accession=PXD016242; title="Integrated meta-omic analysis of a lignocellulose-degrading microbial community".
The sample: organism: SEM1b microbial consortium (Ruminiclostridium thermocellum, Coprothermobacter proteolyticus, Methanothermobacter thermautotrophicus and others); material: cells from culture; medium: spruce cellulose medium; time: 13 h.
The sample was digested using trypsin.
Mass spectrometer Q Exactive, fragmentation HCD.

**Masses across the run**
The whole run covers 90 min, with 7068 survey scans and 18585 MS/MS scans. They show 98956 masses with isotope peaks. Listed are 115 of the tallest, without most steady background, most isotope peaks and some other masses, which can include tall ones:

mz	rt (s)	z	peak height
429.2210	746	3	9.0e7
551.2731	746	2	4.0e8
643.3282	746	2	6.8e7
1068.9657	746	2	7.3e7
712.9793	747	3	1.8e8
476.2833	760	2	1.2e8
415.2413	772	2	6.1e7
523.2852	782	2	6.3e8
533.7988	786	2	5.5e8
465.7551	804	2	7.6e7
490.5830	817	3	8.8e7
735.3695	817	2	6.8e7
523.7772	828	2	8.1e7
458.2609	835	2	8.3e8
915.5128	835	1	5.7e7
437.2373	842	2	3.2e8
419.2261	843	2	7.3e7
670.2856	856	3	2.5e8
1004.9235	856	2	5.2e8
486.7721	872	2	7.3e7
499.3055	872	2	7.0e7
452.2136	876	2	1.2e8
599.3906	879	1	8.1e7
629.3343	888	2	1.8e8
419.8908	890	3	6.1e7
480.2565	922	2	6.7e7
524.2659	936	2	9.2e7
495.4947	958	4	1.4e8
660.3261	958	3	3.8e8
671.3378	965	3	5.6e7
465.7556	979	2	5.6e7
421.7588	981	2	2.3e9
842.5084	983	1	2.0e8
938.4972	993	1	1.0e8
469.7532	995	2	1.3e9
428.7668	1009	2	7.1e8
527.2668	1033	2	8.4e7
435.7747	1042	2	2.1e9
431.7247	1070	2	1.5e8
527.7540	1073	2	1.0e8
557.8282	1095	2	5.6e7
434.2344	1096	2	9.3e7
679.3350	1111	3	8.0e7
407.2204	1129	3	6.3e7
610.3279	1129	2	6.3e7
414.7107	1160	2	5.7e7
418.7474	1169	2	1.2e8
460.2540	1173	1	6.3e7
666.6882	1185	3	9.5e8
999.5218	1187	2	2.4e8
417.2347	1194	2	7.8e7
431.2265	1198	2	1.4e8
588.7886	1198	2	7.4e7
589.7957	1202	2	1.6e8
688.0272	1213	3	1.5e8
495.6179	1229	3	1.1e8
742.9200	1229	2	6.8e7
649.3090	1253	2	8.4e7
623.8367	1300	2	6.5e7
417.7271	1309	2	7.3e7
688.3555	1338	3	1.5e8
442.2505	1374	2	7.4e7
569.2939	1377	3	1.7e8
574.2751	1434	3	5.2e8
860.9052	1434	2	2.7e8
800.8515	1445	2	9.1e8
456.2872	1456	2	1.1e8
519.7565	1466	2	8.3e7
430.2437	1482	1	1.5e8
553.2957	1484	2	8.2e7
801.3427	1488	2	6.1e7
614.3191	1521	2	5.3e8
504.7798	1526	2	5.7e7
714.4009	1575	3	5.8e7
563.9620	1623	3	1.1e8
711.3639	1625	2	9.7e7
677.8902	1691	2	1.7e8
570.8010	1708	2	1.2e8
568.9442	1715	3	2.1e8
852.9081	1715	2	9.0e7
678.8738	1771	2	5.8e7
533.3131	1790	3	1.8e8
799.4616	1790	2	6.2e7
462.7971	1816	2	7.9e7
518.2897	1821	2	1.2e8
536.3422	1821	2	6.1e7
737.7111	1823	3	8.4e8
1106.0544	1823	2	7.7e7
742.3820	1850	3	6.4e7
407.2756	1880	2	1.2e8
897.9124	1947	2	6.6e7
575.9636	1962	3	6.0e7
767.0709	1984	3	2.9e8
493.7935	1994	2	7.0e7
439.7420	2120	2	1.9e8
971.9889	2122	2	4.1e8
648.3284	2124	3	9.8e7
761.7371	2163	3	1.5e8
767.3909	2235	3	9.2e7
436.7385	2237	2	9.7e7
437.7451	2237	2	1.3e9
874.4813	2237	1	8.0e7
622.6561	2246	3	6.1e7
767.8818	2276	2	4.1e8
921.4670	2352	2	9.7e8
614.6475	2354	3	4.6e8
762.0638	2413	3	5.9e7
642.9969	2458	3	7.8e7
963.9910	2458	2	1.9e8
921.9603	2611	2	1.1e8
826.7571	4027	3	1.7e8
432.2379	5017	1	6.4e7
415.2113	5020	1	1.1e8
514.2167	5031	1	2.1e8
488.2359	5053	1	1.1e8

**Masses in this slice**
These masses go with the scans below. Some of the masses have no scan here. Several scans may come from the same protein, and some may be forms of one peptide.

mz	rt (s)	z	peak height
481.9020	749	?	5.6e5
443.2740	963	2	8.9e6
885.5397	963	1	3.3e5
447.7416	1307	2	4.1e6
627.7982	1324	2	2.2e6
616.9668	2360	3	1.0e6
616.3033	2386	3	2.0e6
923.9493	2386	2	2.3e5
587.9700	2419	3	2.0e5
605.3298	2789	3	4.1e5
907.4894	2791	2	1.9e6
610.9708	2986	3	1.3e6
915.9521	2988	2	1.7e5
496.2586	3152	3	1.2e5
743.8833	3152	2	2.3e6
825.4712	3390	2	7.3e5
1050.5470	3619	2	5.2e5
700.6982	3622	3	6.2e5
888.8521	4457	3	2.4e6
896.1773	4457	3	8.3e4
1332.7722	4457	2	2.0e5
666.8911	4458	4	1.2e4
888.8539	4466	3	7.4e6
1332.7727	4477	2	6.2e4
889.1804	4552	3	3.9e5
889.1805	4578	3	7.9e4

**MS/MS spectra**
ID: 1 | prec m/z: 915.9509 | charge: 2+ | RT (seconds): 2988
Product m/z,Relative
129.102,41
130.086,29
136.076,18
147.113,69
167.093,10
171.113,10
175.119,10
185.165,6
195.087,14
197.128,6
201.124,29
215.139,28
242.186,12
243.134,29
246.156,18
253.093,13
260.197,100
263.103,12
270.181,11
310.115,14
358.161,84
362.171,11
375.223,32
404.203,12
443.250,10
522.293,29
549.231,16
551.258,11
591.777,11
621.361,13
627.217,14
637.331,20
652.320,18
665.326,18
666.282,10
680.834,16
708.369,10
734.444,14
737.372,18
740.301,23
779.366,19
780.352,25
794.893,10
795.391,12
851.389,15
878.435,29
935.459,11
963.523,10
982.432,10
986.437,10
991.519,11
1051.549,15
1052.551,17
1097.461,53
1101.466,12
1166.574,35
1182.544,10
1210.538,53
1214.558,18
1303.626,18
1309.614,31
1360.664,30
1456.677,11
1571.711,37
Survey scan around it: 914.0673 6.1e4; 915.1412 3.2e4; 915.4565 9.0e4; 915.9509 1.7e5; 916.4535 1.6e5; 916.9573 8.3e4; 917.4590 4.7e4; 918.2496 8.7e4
Fragment matches:
| m/z | ion |
|---|---|
| 129.102 | y1-H2O |
| 130.086 | y1-NH3 |
| 147.113 | y1 |
| 167.093 | internal GH-CO |
| 171.113 | internal IG |
| 195.087 | internal GH |
| 215.139 | a2 |
| 242.186 | y2-H2O |
| 243.134 | b2 |
| 253.093 | internal HD |
| 260.197 | y2 |
| 263.103 | internal FD |
| 310.115 | internal GHD |
| 358.161 | b3 |
| 362.171 | internal VFD |
| 375.223 | y3 |
| 522.293 | y4 |
| 549.231 | b10(2+) |
| 621.361 | y5 |
| 637.331 | a6 |
| 652.320 | y11(2+) |
| 665.326 | b6 |
| 680.834 | y12(2+) |
| 734.444 | y6 |
| 737.372 | y13(2+) |
| 780.352 | b7 |
| 794.893 | y14(2+) |
| 795.391 | y14(2+) 13C |
| 851.389 | b8 |
| 982.432 | b9 |
| 1051.549 | y9 |
| 1052.551 | y9 13C |
| 1097.461 | b10 |
| 1166.574 | y10 |
| 1182.544 | a11 |
| 1210.538 | b11 |
| 1303.626 | y11 |
| 1309.614 | b12 |
| 1360.664 | y12 |
| 1456.677 | b13 |
| 1571.711 | b14 |
Matches: {"LEDIGHDAMDLVFDIK": 0.99}
From: Probable transaldolase (tal, B5Y9V1, Coprothermobacter proteolyticus)

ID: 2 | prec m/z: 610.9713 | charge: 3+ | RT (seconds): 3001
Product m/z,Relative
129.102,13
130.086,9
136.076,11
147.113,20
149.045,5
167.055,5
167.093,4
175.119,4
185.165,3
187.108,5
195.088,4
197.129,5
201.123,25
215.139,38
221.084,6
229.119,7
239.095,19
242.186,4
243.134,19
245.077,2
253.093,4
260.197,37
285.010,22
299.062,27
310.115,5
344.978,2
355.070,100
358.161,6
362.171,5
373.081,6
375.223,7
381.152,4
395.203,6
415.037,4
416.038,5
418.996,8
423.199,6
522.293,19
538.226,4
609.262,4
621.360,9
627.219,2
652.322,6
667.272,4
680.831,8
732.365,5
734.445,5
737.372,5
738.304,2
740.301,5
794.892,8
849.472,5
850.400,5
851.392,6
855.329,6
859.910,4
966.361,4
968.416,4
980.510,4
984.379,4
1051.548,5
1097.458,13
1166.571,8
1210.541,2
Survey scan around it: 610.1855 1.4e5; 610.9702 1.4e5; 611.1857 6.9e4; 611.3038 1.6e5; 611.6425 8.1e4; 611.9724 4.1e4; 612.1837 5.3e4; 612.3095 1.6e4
Same neutral mass as scan 1, at another charge and at about the same time. Recurring here: scan 1's y5, y6, y9, y10, y11(2+), y12(2+), y13(2+) and y14(2+).
Fragment matches:
| m/z | ion |
|---|---|
| 129.102 | y1-H2O |
| 130.086 | y1-NH3 |
| 147.113 | y1 |
| 215.139 | a2 |
| 242.186 | y2-H2O |
| 243.134 | b2 |
| 260.197 | y2 |
| 310.115 | internal GHD |
| 358.161 | b3 |
| 362.171 | internal VFD |
| 375.223 | y3 |
| 381.152 | internal GHDA |
| 423.199 | internal DIGH |
| 522.293 | y4 |
| 621.360 | y5 |
| 652.322 | y11(2+) |
| 680.831 | y12(2+) |
| 734.445 | y6 |
| 737.372 | y13(2+) |
| 794.892 | y14(2+) |
| 849.472 | y7 |
| 850.400 | y15-H2O(2+) |
| 851.392 | b8 |
| 980.510 | y8 |
| 1051.548 | y9 |
| 1097.458 | b10 |
| 1166.571 | y10 |
| 1210.541 | b11 |
Matches: {"LEDIGHDAMDLVFDIK": 0.99}
From: Probable transaldolase (tal, B5Y9V1, Coprothermobacter proteolyticus)

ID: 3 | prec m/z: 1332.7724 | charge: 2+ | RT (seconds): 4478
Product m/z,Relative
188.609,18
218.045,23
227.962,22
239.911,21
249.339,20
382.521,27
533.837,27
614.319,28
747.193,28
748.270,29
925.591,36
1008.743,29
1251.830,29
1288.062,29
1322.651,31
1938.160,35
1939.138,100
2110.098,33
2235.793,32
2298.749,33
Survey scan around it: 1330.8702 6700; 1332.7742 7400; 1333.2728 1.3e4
Fragment matches:
| m/z | ion |
|---|---|
| 614.319 | b6 |
| 1938.160 | y18 |
Matches: {"VLSQEGIPTNVTLIFQPLQALLAAK": 0.60}
From: Probable transaldolase (tal, B5Y9V1, Coprothermobacter proteolyticus), if the peptide is right

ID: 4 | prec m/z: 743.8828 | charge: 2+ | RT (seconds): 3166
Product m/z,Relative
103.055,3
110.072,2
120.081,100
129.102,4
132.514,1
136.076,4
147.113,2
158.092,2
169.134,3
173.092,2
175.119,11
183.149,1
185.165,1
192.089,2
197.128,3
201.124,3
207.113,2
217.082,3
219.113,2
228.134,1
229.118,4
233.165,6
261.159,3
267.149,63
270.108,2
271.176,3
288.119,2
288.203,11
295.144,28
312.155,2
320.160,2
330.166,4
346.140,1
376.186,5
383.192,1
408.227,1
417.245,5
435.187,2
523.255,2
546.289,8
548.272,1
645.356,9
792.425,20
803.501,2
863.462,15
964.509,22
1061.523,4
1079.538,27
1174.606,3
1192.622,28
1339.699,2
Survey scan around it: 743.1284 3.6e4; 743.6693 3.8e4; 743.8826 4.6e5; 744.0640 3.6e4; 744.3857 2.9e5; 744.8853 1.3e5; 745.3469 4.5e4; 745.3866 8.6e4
Fragment matches:
| m/z | ion |
|---|---|
| 120.081 | imm. F |
| 158.092 | y1-NH3 |
| 173.092 | internal TA |
| 175.119 | y1 |
| 201.124 | internal LD-CO |
| 217.082 | internal DT |
| 219.113 | internal AF |
| 229.118 | internal LD |
| 233.165 | internal FL-CO |
| 261.159 | internal FL |
| 267.149 | a2 |
| 270.108 | internal DTA-H2O |
| 271.176 | y2-NH3 |
| 288.119 | internal DTA |
| 288.203 | y2 |
| 295.144 | b2 |
| 312.155 | internal LDT-H2O |
| 320.160 | internal TAF |
| 330.166 | internal LDT |
| 376.186 | internal FLD |
| 408.227 | b3 |
| 417.245 | y3 |
| 435.187 | internal DTAF |
| 523.255 | b4 |
| 546.289 | y4 |
| 645.356 | y5 |
| 792.425 | y6 |
| 863.462 | y7 |
| 964.509 | y8 |
| 1061.523 | y9-H2O |
| 1079.538 | y9 |
| 1174.606 | y10-H2O |
| 1192.622 | y10 |
| 1339.699 | y11 |
Matches: {"FFLDTAFVEEIR": 0.99}
From: Probable transaldolase (tal, B5Y9V1, Coprothermobacter proteolyticus)

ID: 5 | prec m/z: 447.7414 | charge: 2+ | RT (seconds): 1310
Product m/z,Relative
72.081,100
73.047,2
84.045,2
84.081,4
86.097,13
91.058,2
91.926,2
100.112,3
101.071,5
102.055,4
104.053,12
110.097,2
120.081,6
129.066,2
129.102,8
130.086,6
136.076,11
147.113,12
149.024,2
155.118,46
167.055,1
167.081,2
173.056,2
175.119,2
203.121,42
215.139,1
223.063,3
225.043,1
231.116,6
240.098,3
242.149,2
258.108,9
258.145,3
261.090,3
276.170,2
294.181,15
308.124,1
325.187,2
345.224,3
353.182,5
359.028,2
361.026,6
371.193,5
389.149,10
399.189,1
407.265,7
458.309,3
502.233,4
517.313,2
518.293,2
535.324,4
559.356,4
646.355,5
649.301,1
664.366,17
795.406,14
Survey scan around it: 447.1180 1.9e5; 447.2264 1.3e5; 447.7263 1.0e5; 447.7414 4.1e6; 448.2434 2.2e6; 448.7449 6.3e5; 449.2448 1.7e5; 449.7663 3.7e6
Fragment matches:
| m/z | ion |
|---|---|
| 72.081 | imm. V |
| 84.045 | imm. E-H2O |
| 84.081 | imm. K-NH3 |
| 86.097 | imm. L/I |
| 101.071 | imm. Q |
| 102.055 | imm. E |
| 104.053 | imm. M |
| 120.081 | imm. F |
| 129.102 | y1-H2O |
| 130.086 | y1-NH3 |
| 147.113 | y1 |
| 203.121 | a2 |
| 231.116 | b2 |
| 240.098 | internal EQ-H2O |
| 242.149 | internal QL |
| 258.108 | internal EQ |
| 261.090 | internal ME |
| 276.170 | y2-H2O |
| 294.181 | y2 |
| 353.182 | internal EQL-H2O |
| 371.193 | internal EQL |
| 389.149 | internal MEQ |
| 407.265 | y3 |
| 502.233 | internal MEQL |
| 517.313 | y4-H2O |
| 518.293 | y4-NH3 |
| 535.324 | y4 |
| 646.355 | y5-H2O |
| 664.366 | y5 |
| 795.406 | y6 |
Matches: {"VMEQLFK": 0.99}
From: Probable transaldolase (tal, B5Y9V1, Coprothermobacter proteolyticus)

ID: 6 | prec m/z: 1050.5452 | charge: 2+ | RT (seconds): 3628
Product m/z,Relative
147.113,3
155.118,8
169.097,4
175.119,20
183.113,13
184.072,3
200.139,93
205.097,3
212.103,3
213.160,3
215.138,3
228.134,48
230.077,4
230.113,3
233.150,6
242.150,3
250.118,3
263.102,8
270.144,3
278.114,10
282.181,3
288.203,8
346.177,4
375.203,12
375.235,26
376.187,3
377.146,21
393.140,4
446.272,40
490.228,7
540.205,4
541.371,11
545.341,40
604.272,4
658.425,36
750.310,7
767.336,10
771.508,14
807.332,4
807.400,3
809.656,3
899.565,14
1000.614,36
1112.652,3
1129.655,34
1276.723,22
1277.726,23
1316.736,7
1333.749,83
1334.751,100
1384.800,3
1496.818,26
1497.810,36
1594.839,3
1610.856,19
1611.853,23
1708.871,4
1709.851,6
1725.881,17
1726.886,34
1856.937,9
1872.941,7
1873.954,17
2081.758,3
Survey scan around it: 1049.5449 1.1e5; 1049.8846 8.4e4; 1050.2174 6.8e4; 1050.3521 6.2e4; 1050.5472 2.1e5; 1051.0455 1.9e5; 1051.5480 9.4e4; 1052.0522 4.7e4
Fragment matches:
| m/z | ion |
|---|---|
| 175.119 | y1 |
| 200.139 | a2 |
| 205.097 | internal GF |
| 212.103 | internal TQ-H2O |
| 213.160 | internal IV |
| 228.134 | b2 |
| 230.077 | internal DN |
| 230.113 | internal TQ |
| 242.150 | internal QI |
| 250.118 | internal NY-CO |
| 263.102 | internal FD |
| 278.114 | internal NY |
| 288.203 | y2 |
| 375.203 | b3 |
| 375.235 | y3 |
| 376.187 | internal IFD |
| 377.146 | internal FDN |
| 393.140 | internal DNY |
| 446.272 | y4 |
| 490.228 | b4 |
| 540.205 | internal FDNY |
| 545.341 | y5 |
| 604.272 | b5 |
| 658.425 | y6 |
| 750.310 | b6-NH3 |
| 767.336 | b6 |
| 771.508 | y7 |
| 807.332 | b7-NH3 |
| 899.565 | y8 |
| 1000.614 | y9 |
| 1129.655 | y10 |
| 1276.723 | y11 |
| 1277.726 | y11 13C |
| 1333.749 | y12 |
| 1334.751 | y12 13C |
| 1496.818 | y13 |
| 1497.810 | y13 13C |
| 1610.856 | y14 |
| 1611.853 | y14 13C |
| 1872.941 | y16 |
Matches: {"NIFDNYGFETQIIVASIR": 0.99}
From: Probable transaldolase (tal, B5Y9V1, Coprothermobacter proteolyticus)

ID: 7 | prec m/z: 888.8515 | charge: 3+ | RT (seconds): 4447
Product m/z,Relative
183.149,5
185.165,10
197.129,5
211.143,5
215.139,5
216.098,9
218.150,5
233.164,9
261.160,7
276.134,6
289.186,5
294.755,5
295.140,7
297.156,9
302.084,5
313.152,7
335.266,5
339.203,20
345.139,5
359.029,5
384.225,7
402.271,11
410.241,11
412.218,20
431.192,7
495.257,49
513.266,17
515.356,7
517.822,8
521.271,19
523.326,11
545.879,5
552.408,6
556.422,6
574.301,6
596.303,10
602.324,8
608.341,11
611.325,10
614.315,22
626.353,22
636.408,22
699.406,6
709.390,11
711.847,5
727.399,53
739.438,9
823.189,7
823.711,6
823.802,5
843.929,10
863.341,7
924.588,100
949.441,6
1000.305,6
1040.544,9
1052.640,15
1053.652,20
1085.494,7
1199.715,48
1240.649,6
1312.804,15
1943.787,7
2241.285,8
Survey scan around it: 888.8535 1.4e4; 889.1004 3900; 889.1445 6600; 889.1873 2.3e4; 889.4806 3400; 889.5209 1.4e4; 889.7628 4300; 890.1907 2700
Fragment matches:
| m/z | ion |
|---|---|
| 183.149 | internal IP-CO |
| 185.165 | a2 |
| 197.129 | internal TL-H2O |
| 211.143 | internal IP |
| 215.139 | internal TL |
| 216.098 | internal SQ |
| 218.150 | y2 |
| 233.164 | internal IF-CO |
| 261.160 | internal IF |
| 276.134 | internal FQ |
| 289.186 | y3 |
| 295.140 | internal PTN-H2O |
| 313.152 | internal PTN |
| 339.203 | internal QPL |
| 345.139 | internal SQE |
| 402.271 | y4 |
| 410.241 | b4-H2O |
| 412.218 | internal PTNV |
| 513.266 | internal PTNVT |
| 515.356 | y5 |
| 523.326 | internal PLQAL |
| 596.303 | b6-H2O |
| 614.315 | b6 |
| 626.353 | internal PTNVTL |
| 636.408 | internal PLQALL |
| 699.406 | a7 |
| 709.390 | b7-H2O |
| 727.399 | b7 |
| 924.588 | y9 |
| 1052.640 | y10 |
| 1053.652 | y10 13C |
| 1199.715 | y11 |
| 1312.804 | y12 |
Matches: {"VLSQEGIPTNVTLIFQPLQALLAAK": 0.90}
From: Probable transaldolase (tal, B5Y9V1, Coprothermobacter proteolyticus)

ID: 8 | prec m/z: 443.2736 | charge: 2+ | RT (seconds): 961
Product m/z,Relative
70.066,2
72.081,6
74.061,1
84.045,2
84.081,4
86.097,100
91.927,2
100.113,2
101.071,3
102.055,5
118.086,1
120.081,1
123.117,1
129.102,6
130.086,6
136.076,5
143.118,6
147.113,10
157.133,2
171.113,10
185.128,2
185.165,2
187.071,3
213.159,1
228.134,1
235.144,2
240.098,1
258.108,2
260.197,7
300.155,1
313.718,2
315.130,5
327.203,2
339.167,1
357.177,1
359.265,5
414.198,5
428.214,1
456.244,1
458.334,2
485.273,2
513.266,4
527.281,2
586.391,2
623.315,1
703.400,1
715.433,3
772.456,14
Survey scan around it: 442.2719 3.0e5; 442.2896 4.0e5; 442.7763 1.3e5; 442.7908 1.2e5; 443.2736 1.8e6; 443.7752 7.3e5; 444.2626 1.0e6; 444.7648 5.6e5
Fragment matches:
| m/z | ion |
|---|---|
| 72.081 | imm. V |
| 84.045 | imm. E-H2O |
| 84.081 | imm. K-NH3 |
| 86.097 | imm. L/I |
| 101.071 | imm. Q |
| 102.055 | imm. E |
| 129.102 | y1-H2O |
| 130.086 | y1-NH3 |
| 143.118 | a2 |
| 147.113 | y1 |
| 171.113 | b2 |
| 185.165 | internal VI-CO |
| 187.071 | internal GE |
| 213.159 | internal VI |
| 228.134 | internal QV |
| 240.098 | internal EQ-H2O |
| 258.108 | internal EQ |
| 260.197 | y2 |
| 300.155 | b3 |
| 315.130 | internal GEQ |
| 327.203 | internal QVV |
| 339.167 | internal EQV-H2O |
| 357.177 | internal EQV |
| 359.265 | y3 |
| 414.198 | internal GEQV |
| 428.214 | b4 |
| 456.244 | internal EQVV |
| 458.334 | y4 |
| 527.281 | b5 |
| 586.391 | y5 |
| 715.433 | y6 |
| 772.456 | y7 |
Matches: {"LGEQVVIK": 0.99}
From: Probable transaldolase (tal, B5Y9V1, Coprothermobacter proteolyticus)

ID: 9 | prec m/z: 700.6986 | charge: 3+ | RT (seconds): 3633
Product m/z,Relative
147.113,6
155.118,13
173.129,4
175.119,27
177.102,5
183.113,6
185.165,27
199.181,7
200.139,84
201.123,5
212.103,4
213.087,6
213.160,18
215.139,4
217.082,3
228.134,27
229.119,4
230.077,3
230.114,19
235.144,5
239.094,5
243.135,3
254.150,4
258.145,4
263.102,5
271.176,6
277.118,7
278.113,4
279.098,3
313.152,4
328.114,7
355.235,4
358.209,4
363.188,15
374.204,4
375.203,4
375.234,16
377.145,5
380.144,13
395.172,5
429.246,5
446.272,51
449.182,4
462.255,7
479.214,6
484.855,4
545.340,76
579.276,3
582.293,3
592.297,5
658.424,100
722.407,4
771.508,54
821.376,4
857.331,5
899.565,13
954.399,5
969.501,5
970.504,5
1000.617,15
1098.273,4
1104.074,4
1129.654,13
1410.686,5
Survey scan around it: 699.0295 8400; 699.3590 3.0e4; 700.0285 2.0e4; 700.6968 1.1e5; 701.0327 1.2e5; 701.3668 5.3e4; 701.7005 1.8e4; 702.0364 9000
The same neutral mass as scan 6, in a different charge state and at about the same time. Shared peaks include scan 6's y3, y4, y5, y6, y7, y8, y9 and y10.
Fragment matches:
| m/z | ion |
|---|---|
| 173.129 | internal SI-CO |
| 175.119 | y1 |
| 183.113 | internal SI-H2O |
| 185.165 | internal IV-CO |
| 200.139 | a2 |
| 201.123 | internal SI |
| 212.103 | internal TQ-H2O |
| 213.160 | internal IV |
| 228.134 | b2 |
| 230.077 | internal DN |
| 230.114 | internal TQ |
| 258.145 | internal VAS |
| 263.102 | internal FD |
| 271.176 | y2-NH3 |
| 277.118 | internal FE |
| 278.113 | internal NY |
| 355.235 | internal QII |
| 358.209 | y3-NH3 |
| 375.203 | b3 |
| 375.234 | y3 |
| 377.145 | internal FDN |
| 429.246 | y4-NH3 |
| 446.272 | y4 |
| 545.340 | y5 |
| 658.424 | y6 |
| 771.508 | y7 |
| 899.565 | y8 |
| 954.399 | b8-NH3 |
| 1000.617 | y9 |
| 1129.654 | y10 |
Matches: {"NIFDNYGFETQIIVASIR": 0.99}
From: Probable transaldolase (tal, B5Y9V1, Coprothermobacter proteolyticus)

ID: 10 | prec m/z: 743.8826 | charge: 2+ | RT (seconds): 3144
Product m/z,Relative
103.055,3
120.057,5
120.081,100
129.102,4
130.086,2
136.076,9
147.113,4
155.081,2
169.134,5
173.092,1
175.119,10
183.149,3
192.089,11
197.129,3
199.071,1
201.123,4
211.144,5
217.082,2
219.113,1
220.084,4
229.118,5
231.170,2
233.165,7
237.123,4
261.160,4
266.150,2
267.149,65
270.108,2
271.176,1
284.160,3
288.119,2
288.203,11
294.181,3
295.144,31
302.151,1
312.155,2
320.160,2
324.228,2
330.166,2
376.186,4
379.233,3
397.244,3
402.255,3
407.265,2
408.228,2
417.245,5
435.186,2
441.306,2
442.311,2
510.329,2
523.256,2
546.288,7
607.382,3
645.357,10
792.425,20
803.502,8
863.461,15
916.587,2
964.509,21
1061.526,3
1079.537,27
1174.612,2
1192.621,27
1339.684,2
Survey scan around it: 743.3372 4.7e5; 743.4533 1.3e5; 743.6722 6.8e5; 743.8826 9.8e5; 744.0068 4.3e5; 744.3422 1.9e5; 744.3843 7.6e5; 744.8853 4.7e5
Same precursor as scan 4 and at about the same time. Recurring here: that scan's y4, y5, y6, y7, y8, y9, y10 and y11.
Fragment matches:
| m/z | ion |
|---|---|
| 120.081 | imm. F |
| 155.081 | internal TA-H2O |
| 173.092 | internal TA |
| 175.119 | y1 |
| 199.071 | internal DT-H2O |
| 201.123 | internal LD-CO |
| 217.082 | internal DT |
| 219.113 | internal AF |
| 229.118 | internal LD |
| 233.165 | internal FL-CO |
| 261.160 | internal FL |
| 267.149 | a2 |
| 270.108 | internal DTA-H2O |
| 271.176 | y2-NH3 |
| 288.119 | internal DTA |
| 288.203 | y2 |
| 295.144 | b2 |
| 302.151 | internal TAF-H2O |
| 312.155 | internal LDT-H2O |
| 320.160 | internal TAF |
| 330.166 | internal LDT |
| 376.186 | internal FLD |
| 408.228 | b3 |
| 417.245 | y3 |
| 435.186 | internal DTAF |
| 523.256 | b4 |
| 546.288 | y4 |
| 645.357 | y5 |
| 792.425 | y6 |
| 863.461 | y7 |
| 964.509 | y8 |
| 1061.526 | y9-H2O |
| 1079.537 | y9 |
| 1174.612 | y10-H2O |
| 1192.621 | y10 |
| 1339.684 | y11 |
Matches: {"FFLDTAFVEEIR": 0.99}
From: Probable transaldolase (tal, B5Y9V1, Coprothermobacter proteolyticus)

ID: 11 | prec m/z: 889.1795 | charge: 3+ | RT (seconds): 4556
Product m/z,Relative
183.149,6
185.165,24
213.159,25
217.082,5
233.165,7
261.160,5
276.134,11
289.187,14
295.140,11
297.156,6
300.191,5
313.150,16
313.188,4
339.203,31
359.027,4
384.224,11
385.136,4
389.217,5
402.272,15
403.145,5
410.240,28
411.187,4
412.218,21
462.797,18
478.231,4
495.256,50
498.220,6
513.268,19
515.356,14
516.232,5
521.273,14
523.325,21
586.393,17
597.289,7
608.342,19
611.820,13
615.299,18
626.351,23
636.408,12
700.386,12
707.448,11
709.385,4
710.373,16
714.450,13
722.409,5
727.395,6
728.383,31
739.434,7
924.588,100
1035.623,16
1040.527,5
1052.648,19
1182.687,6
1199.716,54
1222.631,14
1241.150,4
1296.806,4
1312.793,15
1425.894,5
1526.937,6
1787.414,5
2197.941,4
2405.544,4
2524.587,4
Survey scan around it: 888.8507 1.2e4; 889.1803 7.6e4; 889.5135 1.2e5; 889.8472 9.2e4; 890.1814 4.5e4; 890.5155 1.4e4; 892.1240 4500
Fragment matches:
| m/z | ion |
|---|---|
| 185.165 | a2 |
| 213.159 | b2 |
| 217.082 | internal SQ[Deamidated] |
| 233.165 | internal IF-CO |
| 261.160 | internal IF |
| 276.134 | internal FQ |
| 289.187 | y3 |
| 295.140 | internal PTN-H2O |
| 300.191 | b3 |
| 313.150 | internal PTN |
| 313.188 | internal LQA |
| 339.203 | internal QPL |
| 389.217 | internal IFQ |
| 402.272 | y4 |
| 403.145 | internal SQ[Deamidated]EG |
| 410.240 | internal PLQA |
| 412.218 | internal PTNV |
| 462.797 | y9(2+) |
| 513.268 | internal PTNVT |
| 515.356 | y5 |
| 523.325 | internal PLQAL |
| 586.393 | y6 |
| 597.289 | b6-H2O |
| 615.299 | b6 |
| 626.351 | internal PTNVTL |
| 636.408 | internal PLQALL |
| 700.386 | a7 |
| 710.373 | b7-H2O |
| 714.450 | y7 |
| 728.383 | b7 |
| 924.588 | y9 |
| 1035.623 | y10-NH3 |
| 1040.527 | b10 |
| 1052.648 | y10 |
| 1182.687 | y11-NH3 |
| 1199.716 | y11 |
| 1222.631 | b12-H2O |
| 1312.793 | y12 |
| 1425.894 | y13 |
| 1526.937 | y14 |
Matches: {"VLSQ[Deamidated]EGIPTNVTLIFQPLQALLAAK": 0.50, "VLSQEGIPTN[Deamidated]VTLIFQPLQALLAAK": 0.20}
These differ only in where the modification sits.
From: Probable transaldolase (tal, B5Y9V1, Coprothermobacter proteolyticus), if the peptide is right

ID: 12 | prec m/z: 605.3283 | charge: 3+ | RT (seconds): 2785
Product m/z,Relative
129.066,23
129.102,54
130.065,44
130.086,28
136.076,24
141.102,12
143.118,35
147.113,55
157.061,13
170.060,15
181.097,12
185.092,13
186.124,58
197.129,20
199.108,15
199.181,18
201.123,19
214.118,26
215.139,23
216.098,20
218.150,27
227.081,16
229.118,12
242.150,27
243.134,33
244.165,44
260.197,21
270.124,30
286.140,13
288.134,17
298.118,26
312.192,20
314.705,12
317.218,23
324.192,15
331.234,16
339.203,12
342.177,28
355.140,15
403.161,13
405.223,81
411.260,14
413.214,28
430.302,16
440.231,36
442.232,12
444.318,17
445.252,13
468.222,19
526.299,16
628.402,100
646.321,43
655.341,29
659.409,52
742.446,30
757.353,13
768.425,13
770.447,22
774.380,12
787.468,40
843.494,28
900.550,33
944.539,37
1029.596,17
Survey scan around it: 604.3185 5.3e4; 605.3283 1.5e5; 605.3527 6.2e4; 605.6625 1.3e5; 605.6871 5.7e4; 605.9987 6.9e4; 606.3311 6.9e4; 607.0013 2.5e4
Fragment matches:
| m/z | ion |
|---|---|
| 129.102 | y1-H2O |
| 130.086 | y1-NH3 |
| 147.113 | y1 |
| 201.123 | y2-NH3 |
| 218.150 | y2 |
| 286.140 | internal LDG |
| 288.134 | a2 |
| 298.118 | b2-H2O |
| 312.192 | internal PTL |
| 314.705 | y6(2+) |
| 317.218 | y3 |
| 355.140 | b3-H2O |
| 411.260 | internal PTLV |
| 430.302 | y4 |
| 468.222 | b4-H2O |
| 628.402 | y6 |
| 742.446 | y7 |
| 843.494 | y8 |
| 944.539 | y9 |
Matches: {"EWGILDGVTTNPTLVAK": 0.99}
From: Probable transaldolase (tal, B5Y9V1, Coprothermobacter proteolyticus)

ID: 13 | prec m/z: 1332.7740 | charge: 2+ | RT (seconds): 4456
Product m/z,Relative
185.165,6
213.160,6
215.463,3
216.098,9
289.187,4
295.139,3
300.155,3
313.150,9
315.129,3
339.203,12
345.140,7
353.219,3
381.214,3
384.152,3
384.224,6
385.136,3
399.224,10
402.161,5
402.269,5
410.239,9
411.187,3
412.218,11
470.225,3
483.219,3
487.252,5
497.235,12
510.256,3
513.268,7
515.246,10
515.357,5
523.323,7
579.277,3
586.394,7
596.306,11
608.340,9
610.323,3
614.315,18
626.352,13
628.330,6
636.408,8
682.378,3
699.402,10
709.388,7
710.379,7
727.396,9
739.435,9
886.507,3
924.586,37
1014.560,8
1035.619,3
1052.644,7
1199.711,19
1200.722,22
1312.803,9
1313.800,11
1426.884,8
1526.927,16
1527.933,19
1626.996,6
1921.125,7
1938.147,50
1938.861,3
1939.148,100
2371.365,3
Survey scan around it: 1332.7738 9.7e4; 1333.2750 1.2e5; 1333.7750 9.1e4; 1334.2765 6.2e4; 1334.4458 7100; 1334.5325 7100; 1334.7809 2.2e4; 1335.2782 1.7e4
Same neutral mass as scan 7, in a different charge state and at about the same time. Recurring here: scan 7's b7, y3, y4, y5, y9, y10, y11 and y12.
Fragment matches:
| m/z | ion |
|---|---|
| 185.165 | a2 |
| 213.160 | b2 |
| 289.187 | y3 |
| 295.139 | internal PTN-H2O |
| 300.155 | internal EGI |
| 313.150 | internal PTN |
| 315.129 | internal QEG |
| 339.203 | internal QPL |
| 345.140 | internal SQE |
| 402.161 | internal SQEG |
| 402.269 | y4 |
| 410.239 | b4-H2O |
| 412.218 | internal PTNV |
| 513.268 | internal PTNVT |
| 515.357 | y5 |
| 523.323 | internal PLQAL |
| 586.394 | y6 |
| 596.306 | b6-H2O |
| 614.315 | b6 |
| 626.352 | internal PTNVTL |
| 636.408 | internal PLQALL |
| 699.402 | a7 |
| 709.388 | b7-H2O |
| 710.379 | b7-NH3 |
| 727.396 | b7 |
| 924.586 | y9 |
| 1035.619 | y10-NH3 |
| 1052.644 | y10 |
| 1199.711 | y11 |
| 1200.722 | y11 13C |
| 1312.803 | y12 |
| 1313.800 | y12 13C |
| 1526.927 | y14 |
| 1527.933 | y14 13C |
| 1921.125 | y18-NH3 |
| 1938.147 | y18 |
| 1939.148 | y18 13C |
Matches: {"VLSQEGIPTNVTLIFQPLQALLAAK": 0.99}
From: Probable transaldolase (tal, B5Y9V1, Coprothermobacter proteolyticus)

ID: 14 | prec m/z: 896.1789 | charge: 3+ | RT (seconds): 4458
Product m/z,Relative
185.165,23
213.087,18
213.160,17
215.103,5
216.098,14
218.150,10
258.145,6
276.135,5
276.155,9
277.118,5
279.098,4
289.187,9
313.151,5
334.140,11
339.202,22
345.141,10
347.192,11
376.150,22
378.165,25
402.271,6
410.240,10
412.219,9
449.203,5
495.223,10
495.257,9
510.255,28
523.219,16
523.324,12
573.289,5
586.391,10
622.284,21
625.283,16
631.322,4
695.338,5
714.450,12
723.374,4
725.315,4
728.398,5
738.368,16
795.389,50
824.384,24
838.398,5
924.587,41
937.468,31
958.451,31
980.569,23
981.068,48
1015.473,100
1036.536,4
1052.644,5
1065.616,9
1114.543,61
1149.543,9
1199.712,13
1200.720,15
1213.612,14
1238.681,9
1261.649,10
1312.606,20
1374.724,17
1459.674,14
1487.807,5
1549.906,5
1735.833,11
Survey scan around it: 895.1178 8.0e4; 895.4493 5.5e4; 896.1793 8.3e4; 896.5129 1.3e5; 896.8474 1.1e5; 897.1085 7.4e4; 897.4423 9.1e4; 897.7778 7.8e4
Fragment matches: none
Matches: no peptide assigned

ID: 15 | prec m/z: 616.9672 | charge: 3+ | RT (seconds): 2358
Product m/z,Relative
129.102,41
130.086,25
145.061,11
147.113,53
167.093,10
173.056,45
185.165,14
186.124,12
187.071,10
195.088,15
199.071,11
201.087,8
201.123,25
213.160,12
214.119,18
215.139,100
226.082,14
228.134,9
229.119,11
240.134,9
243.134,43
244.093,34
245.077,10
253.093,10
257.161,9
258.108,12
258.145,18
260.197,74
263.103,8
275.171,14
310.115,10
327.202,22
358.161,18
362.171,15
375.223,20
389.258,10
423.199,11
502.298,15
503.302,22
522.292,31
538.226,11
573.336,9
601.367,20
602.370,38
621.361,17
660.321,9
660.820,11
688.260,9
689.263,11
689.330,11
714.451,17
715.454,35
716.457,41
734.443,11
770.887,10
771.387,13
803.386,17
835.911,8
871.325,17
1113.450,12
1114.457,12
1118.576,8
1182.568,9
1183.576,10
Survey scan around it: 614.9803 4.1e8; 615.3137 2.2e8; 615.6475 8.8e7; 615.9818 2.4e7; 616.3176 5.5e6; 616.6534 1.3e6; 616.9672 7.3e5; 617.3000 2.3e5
Fragment matches:
| m/z | ion |
|---|---|
| 129.102 | y1-H2O |
| 130.086 | y1-NH3 |
| 147.113 | y1 |
| 215.139 | a2 |
| 243.134 | b2 |
| 260.197 | y2 |
| 310.115 | internal GHD |
| 358.161 | b3 |
| 362.171 | internal VFD |
| 375.223 | y3 |
| 423.199 | internal DIGH |
| 522.292 | y4 |
| 621.361 | y5 |
| 660.321 | y11(2+) |
| 660.820 | y11(2+) 13C |
| 734.443 | y6 |
| 1113.450 | b10 |
| 1114.457 | b10 13C |
| 1118.576 | y10-CH4SO |
| 1182.568 | y10 |
| 1183.576 | y10 13C |
Matches: {"LEDIGHDAM[Oxidation]DLVFDIK picked at isotope +2": 0.99}
From: Probable transaldolase (tal, B5Y9V1, Coprothermobacter proteolyticus)

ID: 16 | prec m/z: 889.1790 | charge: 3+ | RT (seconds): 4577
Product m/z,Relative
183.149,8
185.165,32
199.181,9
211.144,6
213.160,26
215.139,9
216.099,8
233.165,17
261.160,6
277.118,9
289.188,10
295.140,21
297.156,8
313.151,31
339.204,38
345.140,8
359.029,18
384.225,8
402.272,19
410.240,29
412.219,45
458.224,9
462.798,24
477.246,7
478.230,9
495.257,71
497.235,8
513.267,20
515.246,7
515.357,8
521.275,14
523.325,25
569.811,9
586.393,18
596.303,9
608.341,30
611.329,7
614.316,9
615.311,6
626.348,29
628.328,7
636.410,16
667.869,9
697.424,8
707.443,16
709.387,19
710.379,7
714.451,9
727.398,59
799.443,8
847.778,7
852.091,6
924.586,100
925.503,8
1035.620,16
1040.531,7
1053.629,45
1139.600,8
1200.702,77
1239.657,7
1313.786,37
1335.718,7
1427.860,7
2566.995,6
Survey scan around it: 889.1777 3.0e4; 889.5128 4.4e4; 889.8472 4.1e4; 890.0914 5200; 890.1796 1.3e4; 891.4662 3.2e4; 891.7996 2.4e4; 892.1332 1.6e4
Compared with scan 13, the neutral mass is about 0.98 Da heavier. Recurring here: scan 13's b2, b6, b7, y3, y4, y5, y6 and y9. Shifted by that mass: scan 13's y10 to 1053.629, y11 to 1200.702, y12 to 1313.786.
Fragment matches:
| m/z | ion |
|---|---|
| 183.149 | internal IP-CO |
| 185.165 | a2 |
| 211.144 | internal IP |
| 213.160 | b2 |
| 215.139 | internal TL |
| 216.099 | internal SQ |
| 233.165 | internal IF-CO |
| 261.160 | internal IF |
| 277.118 | internal FQ[Deamidated] |
| 289.188 | y3 |
| 295.140 | internal PTN-H2O |
| 313.151 | internal PTN |
| 339.204 | internal PLQ |
| 345.140 | internal SQE |
| 402.272 | y4 |
| 410.240 | b4-H2O |
| 412.219 | internal PTNV |
| 458.224 | internal LSQE |
| 462.798 | y9(2+) |
| 513.267 | internal PTNVT |
| 515.357 | y5 |
| 523.325 | internal PLQAL |
| 586.393 | y6 |
| 596.303 | b6-H2O |
| 614.316 | b6 |
| 626.348 | internal PTNVTL |
| 636.410 | internal PLQALL |
| 697.424 | y7-NH3 |
| 709.387 | b7-H2O |
| 710.379 | b7-NH3 |
| 714.451 | y7 |
| 727.398 | b7 |
| 924.586 | y9 |
| 925.503 | b9 |
| 1053.629 | y10 |
| 1200.702 | y11 |
| 1239.657 | b12 |
| 1313.786 | y12 |
| 1335.718 | b13-NH3 |
Matches: {"VLSQEGIPTNVTLIFQ[Deamidated]PLQALLAAK": 0.99}
From: Probable transaldolase (tal, B5Y9V1, Coprothermobacter proteolyticus)

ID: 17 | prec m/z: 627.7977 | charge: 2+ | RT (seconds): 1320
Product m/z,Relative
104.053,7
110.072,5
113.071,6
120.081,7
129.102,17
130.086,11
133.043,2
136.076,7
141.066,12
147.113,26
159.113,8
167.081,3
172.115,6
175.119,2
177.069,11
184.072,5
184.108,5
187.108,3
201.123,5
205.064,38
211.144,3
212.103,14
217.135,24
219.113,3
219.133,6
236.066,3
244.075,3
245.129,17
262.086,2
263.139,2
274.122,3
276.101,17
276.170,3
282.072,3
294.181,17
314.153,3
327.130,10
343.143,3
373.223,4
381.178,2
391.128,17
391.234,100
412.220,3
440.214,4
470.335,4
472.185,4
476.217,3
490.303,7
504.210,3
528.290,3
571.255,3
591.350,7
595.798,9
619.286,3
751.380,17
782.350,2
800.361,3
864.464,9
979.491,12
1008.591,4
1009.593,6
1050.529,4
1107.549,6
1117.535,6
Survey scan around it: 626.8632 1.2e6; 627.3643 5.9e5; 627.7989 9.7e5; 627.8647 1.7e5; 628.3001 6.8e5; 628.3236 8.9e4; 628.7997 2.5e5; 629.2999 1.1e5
Fragment matches:
| m/z | ion |
|---|---|
| 104.053 | imm. M |
| 120.081 | imm. F |
| 129.102 | y1-H2O |
| 130.086 | y1-NH3 |
| 133.043 | imm. C(cam) |
| 141.066 | b2-CH4SO |
| 147.113 | y1 |
| 177.069 | a2 |
| 201.123 | internal TV |
| 205.064 | b2 |
| 212.103 | b3-CH4SO |
| 217.135 | internal PF-CO |
| 244.075 | internal C[Carbamidomethyl]T-H2O |
| 245.129 | internal PF |
| 262.086 | internal C[Carbamidomethyl]T |
| 274.122 | internal IC[Carbamidomethyl] |
| 276.101 | b3 |
| 276.170 | y2-H2O |
| 294.181 | y2 |
| 327.130 | b4-CH4SO |
| 373.223 | y3-H2O |
| 391.128 | b4 |
| 391.234 | y3 |
| 440.214 | b5-CH4SO |
| 476.217 | a5 |
| 490.303 | y4 |
| 504.210 | b5 |
| 591.350 | y5 |
| 595.798 | precursor-CH4SO(2+) |
| 619.286 | precursor-NH3(2+) |
| 751.380 | y6 |
| 800.361 | b8-CH4SO |
| 864.464 | y7 |
| 979.491 | y8 |
| 1050.529 | y9 |
| 1107.549 | y10 |
Matches: {"M[Oxidation]GADIC[Carbamidomethyl]TVPFK": 0.99}
From: Probable transaldolase (tal, B5Y9V1, Coprothermobacter proteolyticus)

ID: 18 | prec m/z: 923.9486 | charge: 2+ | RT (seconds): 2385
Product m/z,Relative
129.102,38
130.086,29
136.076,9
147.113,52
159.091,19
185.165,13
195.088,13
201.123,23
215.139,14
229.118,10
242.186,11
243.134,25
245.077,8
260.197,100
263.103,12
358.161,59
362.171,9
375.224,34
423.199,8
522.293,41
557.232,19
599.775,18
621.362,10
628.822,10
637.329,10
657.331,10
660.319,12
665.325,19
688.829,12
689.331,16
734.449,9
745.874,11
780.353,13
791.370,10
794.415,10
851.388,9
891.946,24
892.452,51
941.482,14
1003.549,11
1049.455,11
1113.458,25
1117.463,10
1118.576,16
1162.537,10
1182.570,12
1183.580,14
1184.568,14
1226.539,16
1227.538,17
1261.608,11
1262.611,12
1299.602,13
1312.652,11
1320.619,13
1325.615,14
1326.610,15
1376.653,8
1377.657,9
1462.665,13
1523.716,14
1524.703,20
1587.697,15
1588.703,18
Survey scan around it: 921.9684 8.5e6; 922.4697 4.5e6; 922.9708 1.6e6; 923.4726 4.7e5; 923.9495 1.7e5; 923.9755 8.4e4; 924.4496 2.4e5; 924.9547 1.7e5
Against scan 2, this peptide measures about 15.99 Da heavier. The peaks in common include scan 2's b3, b8, y1, y2, y3, y4, y5 and y6. Shifted by that mass, divided by the ion's charge: scan 2's b10 to 1113.458, b11 to 1226.539, y10 to 1182.570, y11(2+) to 660.319, y12(2+) to 688.829.
Fragment matches:
| m/z | ion |
|---|---|
| 129.102 | y1-H2O |
| 130.086 | y1-NH3 |
| 147.113 | y1 |
| 195.088 | internal GH |
| 201.123 | internal DI-CO |
| 215.139 | a2 |
| 229.118 | internal DI |
| 242.186 | y2-H2O |
| 243.134 | b2 |
| 245.077 | internal ED |
| 260.197 | y2 |
| 263.103 | internal FD |
| 358.161 | b3 |
| 362.171 | internal VFD |
| 375.224 | y3 |
| 423.199 | internal DIGH |
| 522.293 | y4 |
| 557.232 | b10(2+) |
| 621.362 | y5 |
| 637.329 | a6 |
| 660.319 | y11(2+) |
| 665.325 | b6 |
| 688.829 | y12(2+) |
| 689.331 | y12(2+) 13C |
| 734.449 | y6 |
| 780.353 | b7 |
| 851.388 | b8 |
| 891.946 | precursor-CH4SO(2+) |
| 1003.549 | y9-CH4SO |
| 1049.455 | b10-CH4SO |
| 1113.458 | b10 |
| 1118.576 | y10-CH4SO |
| 1162.537 | b11-CH4SO |
| 1182.570 | y10 |
| 1183.580 | y10 13C |
| 1226.539 | b11 |
| 1227.538 | b11 13C |
| 1261.608 | b12-CH4SO |
| 1262.611 | b12-CH4SO 13C |
| 1312.652 | y12-CH4SO |
| 1325.615 | b12 |
| 1326.610 | b12 13C |
| 1376.653 | y12 |
| 1377.657 | y12 13C |
| 1587.697 | b14 |
| 1588.703 | b14 13C |
Matches: {"LEDIGHDAM[Oxidation]DLVFDIK": 0.99}
From: Probable transaldolase (tal, B5Y9V1, Coprothermobacter proteolyticus)

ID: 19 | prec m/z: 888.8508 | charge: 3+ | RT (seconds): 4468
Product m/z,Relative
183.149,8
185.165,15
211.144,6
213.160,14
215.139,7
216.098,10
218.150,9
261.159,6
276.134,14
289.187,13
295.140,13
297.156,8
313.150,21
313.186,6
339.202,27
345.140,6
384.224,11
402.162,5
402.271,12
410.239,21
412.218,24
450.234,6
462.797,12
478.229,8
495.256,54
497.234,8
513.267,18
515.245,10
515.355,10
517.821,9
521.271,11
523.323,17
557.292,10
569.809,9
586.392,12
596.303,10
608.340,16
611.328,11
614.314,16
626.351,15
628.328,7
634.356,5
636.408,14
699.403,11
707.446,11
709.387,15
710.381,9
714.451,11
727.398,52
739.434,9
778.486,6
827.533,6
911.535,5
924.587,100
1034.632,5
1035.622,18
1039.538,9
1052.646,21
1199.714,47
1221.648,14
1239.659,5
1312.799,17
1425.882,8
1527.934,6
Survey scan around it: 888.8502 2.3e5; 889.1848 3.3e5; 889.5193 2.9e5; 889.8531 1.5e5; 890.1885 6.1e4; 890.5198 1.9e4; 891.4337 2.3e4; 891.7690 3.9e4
The same precursor as scan 7 and at about the same time. The peaks in common include scan 7's y2, y3, y4, y5, y9, y10, y11 and y12.
Fragment matches:
| m/z | ion |
|---|---|
| 183.149 | internal IP-CO |
| 185.165 | a2 |
| 211.144 | internal IP |
| 213.160 | b2 |
| 215.139 | internal TL |
| 216.098 | internal SQ |
| 218.150 | y2 |
| 261.159 | internal IF |
| 276.134 | internal FQ |
| 289.187 | y3 |
| 295.140 | internal PTN-H2O |
| 313.150 | internal PTN |
| 313.186 | internal LQA |
| 339.202 | internal QPL |
| 345.140 | internal SQE |
| 402.162 | internal SQEG |
| 402.271 | y4 |
| 410.239 | b4-H2O |
| 412.218 | internal PTNV |
| 462.797 | y9(2+) |
| 513.267 | internal PTNVT |
| 515.355 | y5 |
| 523.323 | internal PLQAL |
| 557.292 | b5 |
| 586.392 | y6 |
| 596.303 | b6-H2O |
| 614.314 | b6 |
| 626.351 | internal PTNVTL |
| 636.408 | internal PLQALL |
| 699.403 | a7 |
| 709.387 | b7-H2O |
| 714.451 | y7 |
| 727.398 | b7 |
| 827.533 | y8 |
| 924.587 | y9 |
| 1035.622 | y10-NH3 |
| 1039.538 | b10 |
| 1052.646 | y10 |
| 1199.714 | y11 |
| 1221.648 | b12-H2O |
| 1239.659 | b12 |
| 1312.799 | y12 |
| 1425.882 | y13 |
Matches: {"VLSQEGIPTNVTLIFQPLQALLAAK": 0.99}
From: Probable transaldolase (tal, B5Y9V1, Coprothermobacter proteolyticus)

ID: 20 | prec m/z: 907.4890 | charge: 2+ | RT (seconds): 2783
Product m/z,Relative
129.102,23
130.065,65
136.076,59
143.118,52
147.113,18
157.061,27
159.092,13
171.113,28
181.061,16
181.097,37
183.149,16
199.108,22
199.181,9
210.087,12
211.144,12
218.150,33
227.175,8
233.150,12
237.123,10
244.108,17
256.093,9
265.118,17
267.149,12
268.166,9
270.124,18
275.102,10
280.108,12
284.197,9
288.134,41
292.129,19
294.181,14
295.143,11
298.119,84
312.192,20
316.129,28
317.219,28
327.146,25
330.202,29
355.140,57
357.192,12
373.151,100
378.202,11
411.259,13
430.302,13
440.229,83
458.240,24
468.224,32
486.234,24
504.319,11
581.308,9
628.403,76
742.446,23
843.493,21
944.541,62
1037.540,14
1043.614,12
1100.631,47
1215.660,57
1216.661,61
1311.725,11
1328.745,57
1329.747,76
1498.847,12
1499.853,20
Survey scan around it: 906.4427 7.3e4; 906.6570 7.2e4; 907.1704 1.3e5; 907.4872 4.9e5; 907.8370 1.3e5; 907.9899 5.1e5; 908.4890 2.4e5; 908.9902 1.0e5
The same neutral mass as scan 12, in a different charge state and at about the same time. Recurring here: that scan's y1, y2, y3, y4, y6, y7, y8 and y9.
Fragment matches:
| m/z | ion |
|---|---|
| 129.102 | y1-H2O |
| 143.118 | internal GI-CO |
| 147.113 | y1 |
| 159.092 | imm. W |
| 171.113 | internal GI |
| 181.097 | internal PT-H2O |
| 199.108 | internal PT |
| 199.181 | internal IL-CO |
| 218.150 | y2 |
| 227.175 | internal IL |
| 244.108 | internal WG |
| 284.197 | internal GIL |
| 288.134 | a2 |
| 294.181 | internal PTL-H2O |
| 298.119 | b2-H2O |
| 312.192 | internal PTL |
| 316.129 | b2 |
| 317.219 | y3 |
| 355.140 | b3-H2O |
| 357.192 | internal WGI |
| 373.151 | b3 |
| 411.259 | internal PTLV |
| 430.302 | y4 |
| 458.240 | a4 |
| 468.224 | b4-H2O |
| 486.234 | b4 |
| 581.308 | b5-H2O |
| 628.403 | y6 |
| 742.446 | y7 |
| 843.493 | y8 |
| 944.541 | y9 |
| 1043.614 | y10 |
| 1100.631 | y11 |
| 1215.660 | y12 |
| 1216.661 | y12 13C |
| 1311.725 | y13-NH3 |
| 1328.745 | y13 |
| 1329.747 | y13 13C |
| 1498.847 | y15 |
| 1499.853 | y15 13C |
Matches: {"EWGILDGVTTNPTLVAK": 0.99}
From: Probable transaldolase (tal, B5Y9V1, Coprothermobacter proteolyticus)

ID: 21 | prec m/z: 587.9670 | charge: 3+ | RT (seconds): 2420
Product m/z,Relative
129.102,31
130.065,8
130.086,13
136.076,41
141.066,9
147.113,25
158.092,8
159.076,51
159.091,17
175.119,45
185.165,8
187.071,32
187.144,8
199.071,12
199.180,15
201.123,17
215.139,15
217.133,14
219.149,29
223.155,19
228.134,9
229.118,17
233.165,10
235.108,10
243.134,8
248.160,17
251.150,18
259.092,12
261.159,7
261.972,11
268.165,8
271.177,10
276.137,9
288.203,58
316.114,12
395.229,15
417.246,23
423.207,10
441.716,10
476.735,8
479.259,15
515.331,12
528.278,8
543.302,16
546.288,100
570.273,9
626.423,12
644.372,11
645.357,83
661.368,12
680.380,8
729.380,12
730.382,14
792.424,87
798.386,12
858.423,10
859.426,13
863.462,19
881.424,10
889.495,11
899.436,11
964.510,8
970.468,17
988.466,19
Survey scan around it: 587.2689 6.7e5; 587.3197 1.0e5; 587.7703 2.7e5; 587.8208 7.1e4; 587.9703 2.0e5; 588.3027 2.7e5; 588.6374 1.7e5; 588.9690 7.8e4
Relative to scan 4, this peptide measures about 275.13 Da heavier. Recurring here: that scan's y1, y2, y3, y4, y5, y6, y7 and y8. Moved by the same mass: that scan's b2 to 570.273 (b4 here), b4 to 798.386 (b6 here).
Fragment matches:
| m/z | ion |
|---|---|
| 158.092 | y1-NH3 |
| 175.119 | y1 |
| 201.123 | internal LD-CO |
| 215.139 | internal EI-CO |
| 229.118 | internal LD |
| 233.165 | internal FL-CO |
| 243.134 | internal EI |
| 259.092 | internal EE |
| 261.159 | internal FL |
| 271.177 | y2-NH3 |
| 276.137 | b2 |
| 288.203 | y2 |
| 417.246 | y3 |
| 423.207 | b3 |
| 476.735 | b8-H2O(2+) |
| 528.278 | y4-H2O |
| 546.288 | y4 |
| 570.273 | b4 |
| 645.357 | y5 |
| 792.424 | y6 |
| 798.386 | b6 |
| 863.462 | y7 |
| 881.424 | b7-H2O |
| 899.436 | b7 |
| 964.510 | y8 |
| 970.468 | b8 |
Matches: {"M[Oxidation]KFFLDTAFVEEIR": 0.99}
From: Probable transaldolase (tal, B5Y9V1, Coprothermobacter proteolyticus)

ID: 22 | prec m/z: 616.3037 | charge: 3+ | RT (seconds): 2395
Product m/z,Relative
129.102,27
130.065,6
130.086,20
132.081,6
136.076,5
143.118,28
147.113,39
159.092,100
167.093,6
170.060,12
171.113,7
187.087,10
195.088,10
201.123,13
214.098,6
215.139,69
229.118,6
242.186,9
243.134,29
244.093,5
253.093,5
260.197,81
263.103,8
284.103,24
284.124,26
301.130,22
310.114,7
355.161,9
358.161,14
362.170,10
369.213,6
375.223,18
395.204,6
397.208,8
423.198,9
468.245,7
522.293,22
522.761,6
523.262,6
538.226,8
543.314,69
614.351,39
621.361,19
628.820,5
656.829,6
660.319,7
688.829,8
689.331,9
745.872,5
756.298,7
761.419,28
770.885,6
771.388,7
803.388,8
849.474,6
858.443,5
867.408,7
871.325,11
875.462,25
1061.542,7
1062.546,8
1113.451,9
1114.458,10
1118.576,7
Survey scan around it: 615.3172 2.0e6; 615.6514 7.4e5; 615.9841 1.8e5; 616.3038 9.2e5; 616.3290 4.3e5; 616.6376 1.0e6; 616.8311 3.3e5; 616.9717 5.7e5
The same neutral mass as scan 18, at another charge and at about the same time. Recurring here: scan 18's b10, y1, y2, y3, y4, y5, y11(2+) and y12(2+).
Fragment matches:
| m/z | ion |
|---|---|
| 129.102 | y1-H2O |
| 130.086 | y1-NH3 |
| 147.113 | y1 |
| 215.139 | a2 |
| 242.186 | y2-H2O |
| 243.134 | b2 |
| 260.197 | y2 |
| 310.114 | internal GHD |
| 358.161 | b3 |
| 362.170 | internal VFD |
| 375.223 | y3 |
| 423.198 | internal DIGH |
| 522.293 | y4 |
| 621.361 | y5 |
| 656.829 | y12-CH4SO(2+) |
| 660.319 | y11(2+) |
| 688.829 | y12(2+) |
| 689.331 | y12(2+) 13C |
| 849.474 | y7 |
| 867.408 | y15(2+) |
| 1113.451 | b10 |
| 1114.458 | b10 13C |
| 1118.576 | y10-CH4SO |
Matches: {"LEDIGHDAM[Oxidation]DLVFDIK": 0.99}
From: Probable transaldolase (tal, B5Y9V1, Coprothermobacter proteolyticus)

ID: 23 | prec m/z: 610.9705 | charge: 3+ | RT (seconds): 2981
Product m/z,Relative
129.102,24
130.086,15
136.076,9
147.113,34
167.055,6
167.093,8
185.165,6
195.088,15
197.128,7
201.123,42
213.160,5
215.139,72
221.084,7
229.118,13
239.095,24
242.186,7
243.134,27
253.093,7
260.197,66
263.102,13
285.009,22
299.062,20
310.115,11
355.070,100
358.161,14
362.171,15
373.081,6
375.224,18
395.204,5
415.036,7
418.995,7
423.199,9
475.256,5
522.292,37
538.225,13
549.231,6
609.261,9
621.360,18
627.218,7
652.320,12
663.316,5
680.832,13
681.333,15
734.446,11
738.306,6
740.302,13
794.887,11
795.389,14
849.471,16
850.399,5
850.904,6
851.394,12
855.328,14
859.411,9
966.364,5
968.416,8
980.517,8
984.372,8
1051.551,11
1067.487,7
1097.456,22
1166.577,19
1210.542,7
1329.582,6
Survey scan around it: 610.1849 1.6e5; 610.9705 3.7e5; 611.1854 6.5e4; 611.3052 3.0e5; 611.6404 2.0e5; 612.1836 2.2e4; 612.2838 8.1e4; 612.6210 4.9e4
The same precursor as scan 2 and at about the same time. The peaks in common include that scan's y6, y7, y8, y9, y10, y11(2+), y12(2+) and y14(2+).
Fragment matches:
| m/z | ion |
|---|---|
| 129.102 | y1-H2O |
| 130.086 | y1-NH3 |
| 147.113 | y1 |
| 167.093 | internal GH-CO |
| 185.165 | internal LV-CO |
| 195.088 | internal GH |
| 201.123 | internal DI-CO |
| 213.160 | internal LV |
| 215.139 | a2 |
| 229.118 | internal DI |
| 242.186 | y2-H2O |
| 243.134 | b2 |
| 253.093 | internal HD |
| 260.197 | y2 |
| 263.102 | internal FD |
| 310.115 | internal GHD |
| 358.161 | b3 |
| 362.171 | internal VFD |
| 375.224 | y3 |
| 423.199 | internal DIGH |
| 475.256 | internal DLVF |
| 522.292 | y4 |
| 549.231 | b10(2+) |
| 621.360 | y5 |
| 652.320 | y11(2+) |
| 680.832 | y12(2+) |
| 681.333 | y12(2+) 13C |
| 734.446 | y6 |
| 794.887 | y14(2+) |
| 795.389 | y14(2+) 13C |
| 849.471 | y7 |
| 850.399 | y15-H2O(2+) |
| 850.904 | y15-H2O(2+) 13C |
| 851.394 | b8 |
| 859.411 | y15(2+) |
| 980.517 | y8 |
| 1051.551 | y9 |
| 1097.456 | b10 |
| 1166.577 | y10 |
| 1210.542 | b11 |
Matches: {"LEDIGHDAMDLVFDIK": 0.99}
From: Probable transaldolase (tal, B5Y9V1, Coprothermobacter proteolyticus)

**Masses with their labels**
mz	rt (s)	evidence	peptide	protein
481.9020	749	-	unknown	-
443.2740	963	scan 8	LGEQVVIK	tal
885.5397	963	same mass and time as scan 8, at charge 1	LGEQVVIK	tal
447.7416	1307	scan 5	VMEQLFK	tal
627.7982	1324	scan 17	M[Oxidation]GADIC[Carbamidomethyl]TVPFK	tal
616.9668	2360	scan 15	LEDIGHDAM[Oxidation]DLVFDIK picked at isotope +2	tal
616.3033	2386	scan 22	LEDIGHDAM[Oxidation]DLVFDIK	tal
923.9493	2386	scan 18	LEDIGHDAM[Oxidation]DLVFDIK	tal
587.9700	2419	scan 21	M[Oxidation]KFFLDTAFVEEIR	tal
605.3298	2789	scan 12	EWGILDGVTTNPTLVAK	tal
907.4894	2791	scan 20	EWGILDGVTTNPTLVAK	tal
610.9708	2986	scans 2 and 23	LEDIGHDAMDLVFDIK	tal
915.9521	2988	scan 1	LEDIGHDAMDLVFDIK	tal
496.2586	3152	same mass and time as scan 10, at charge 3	FFLDTAFVEEIR	tal
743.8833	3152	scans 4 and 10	FFLDTAFVEEIR	tal
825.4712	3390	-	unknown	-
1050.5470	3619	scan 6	NIFDNYGFETQIIVASIR	tal
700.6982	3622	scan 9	NIFDNYGFETQIIVASIR	tal
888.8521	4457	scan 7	VLSQEGIPTNVTLIFQPLQALLAAK	tal
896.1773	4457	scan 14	unknown	-
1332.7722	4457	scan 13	VLSQEGIPTNVTLIFQPLQALLAAK	tal
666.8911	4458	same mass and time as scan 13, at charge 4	VLSQEGIPTNVTLIFQPLQALLAAK	tal
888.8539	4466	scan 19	VLSQEGIPTNVTLIFQPLQALLAAK	tal
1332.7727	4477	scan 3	VLSQEGIPTNVTLIFQPLQALLAAK (uncertain)	tal, if the peptide is right
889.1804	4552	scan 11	VLSQ[Deamidated]EGIPTNVTLIFQPLQALLAAK (only a guess)	tal, if the peptide is right
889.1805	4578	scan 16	VLSQEGIPTNVTLIFQ[Deamidated]PLQALLAAK	tal

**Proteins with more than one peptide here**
- Scans 1, 2, 4, 5, 6, 7, 8, 9, 10, 12, 13, 15, 16, 17, 18, 19, 20, 21, 22 and 23: 9 peptides of Probable transaldolase (tal, B5Y9V1, Coprothermobacter proteolyticus). These scans cover residues 1-14, 18-34, 76-83, 96-120, 133-166 and 177-194 of its 217 residues. Scans 3 and 11 may belong here too.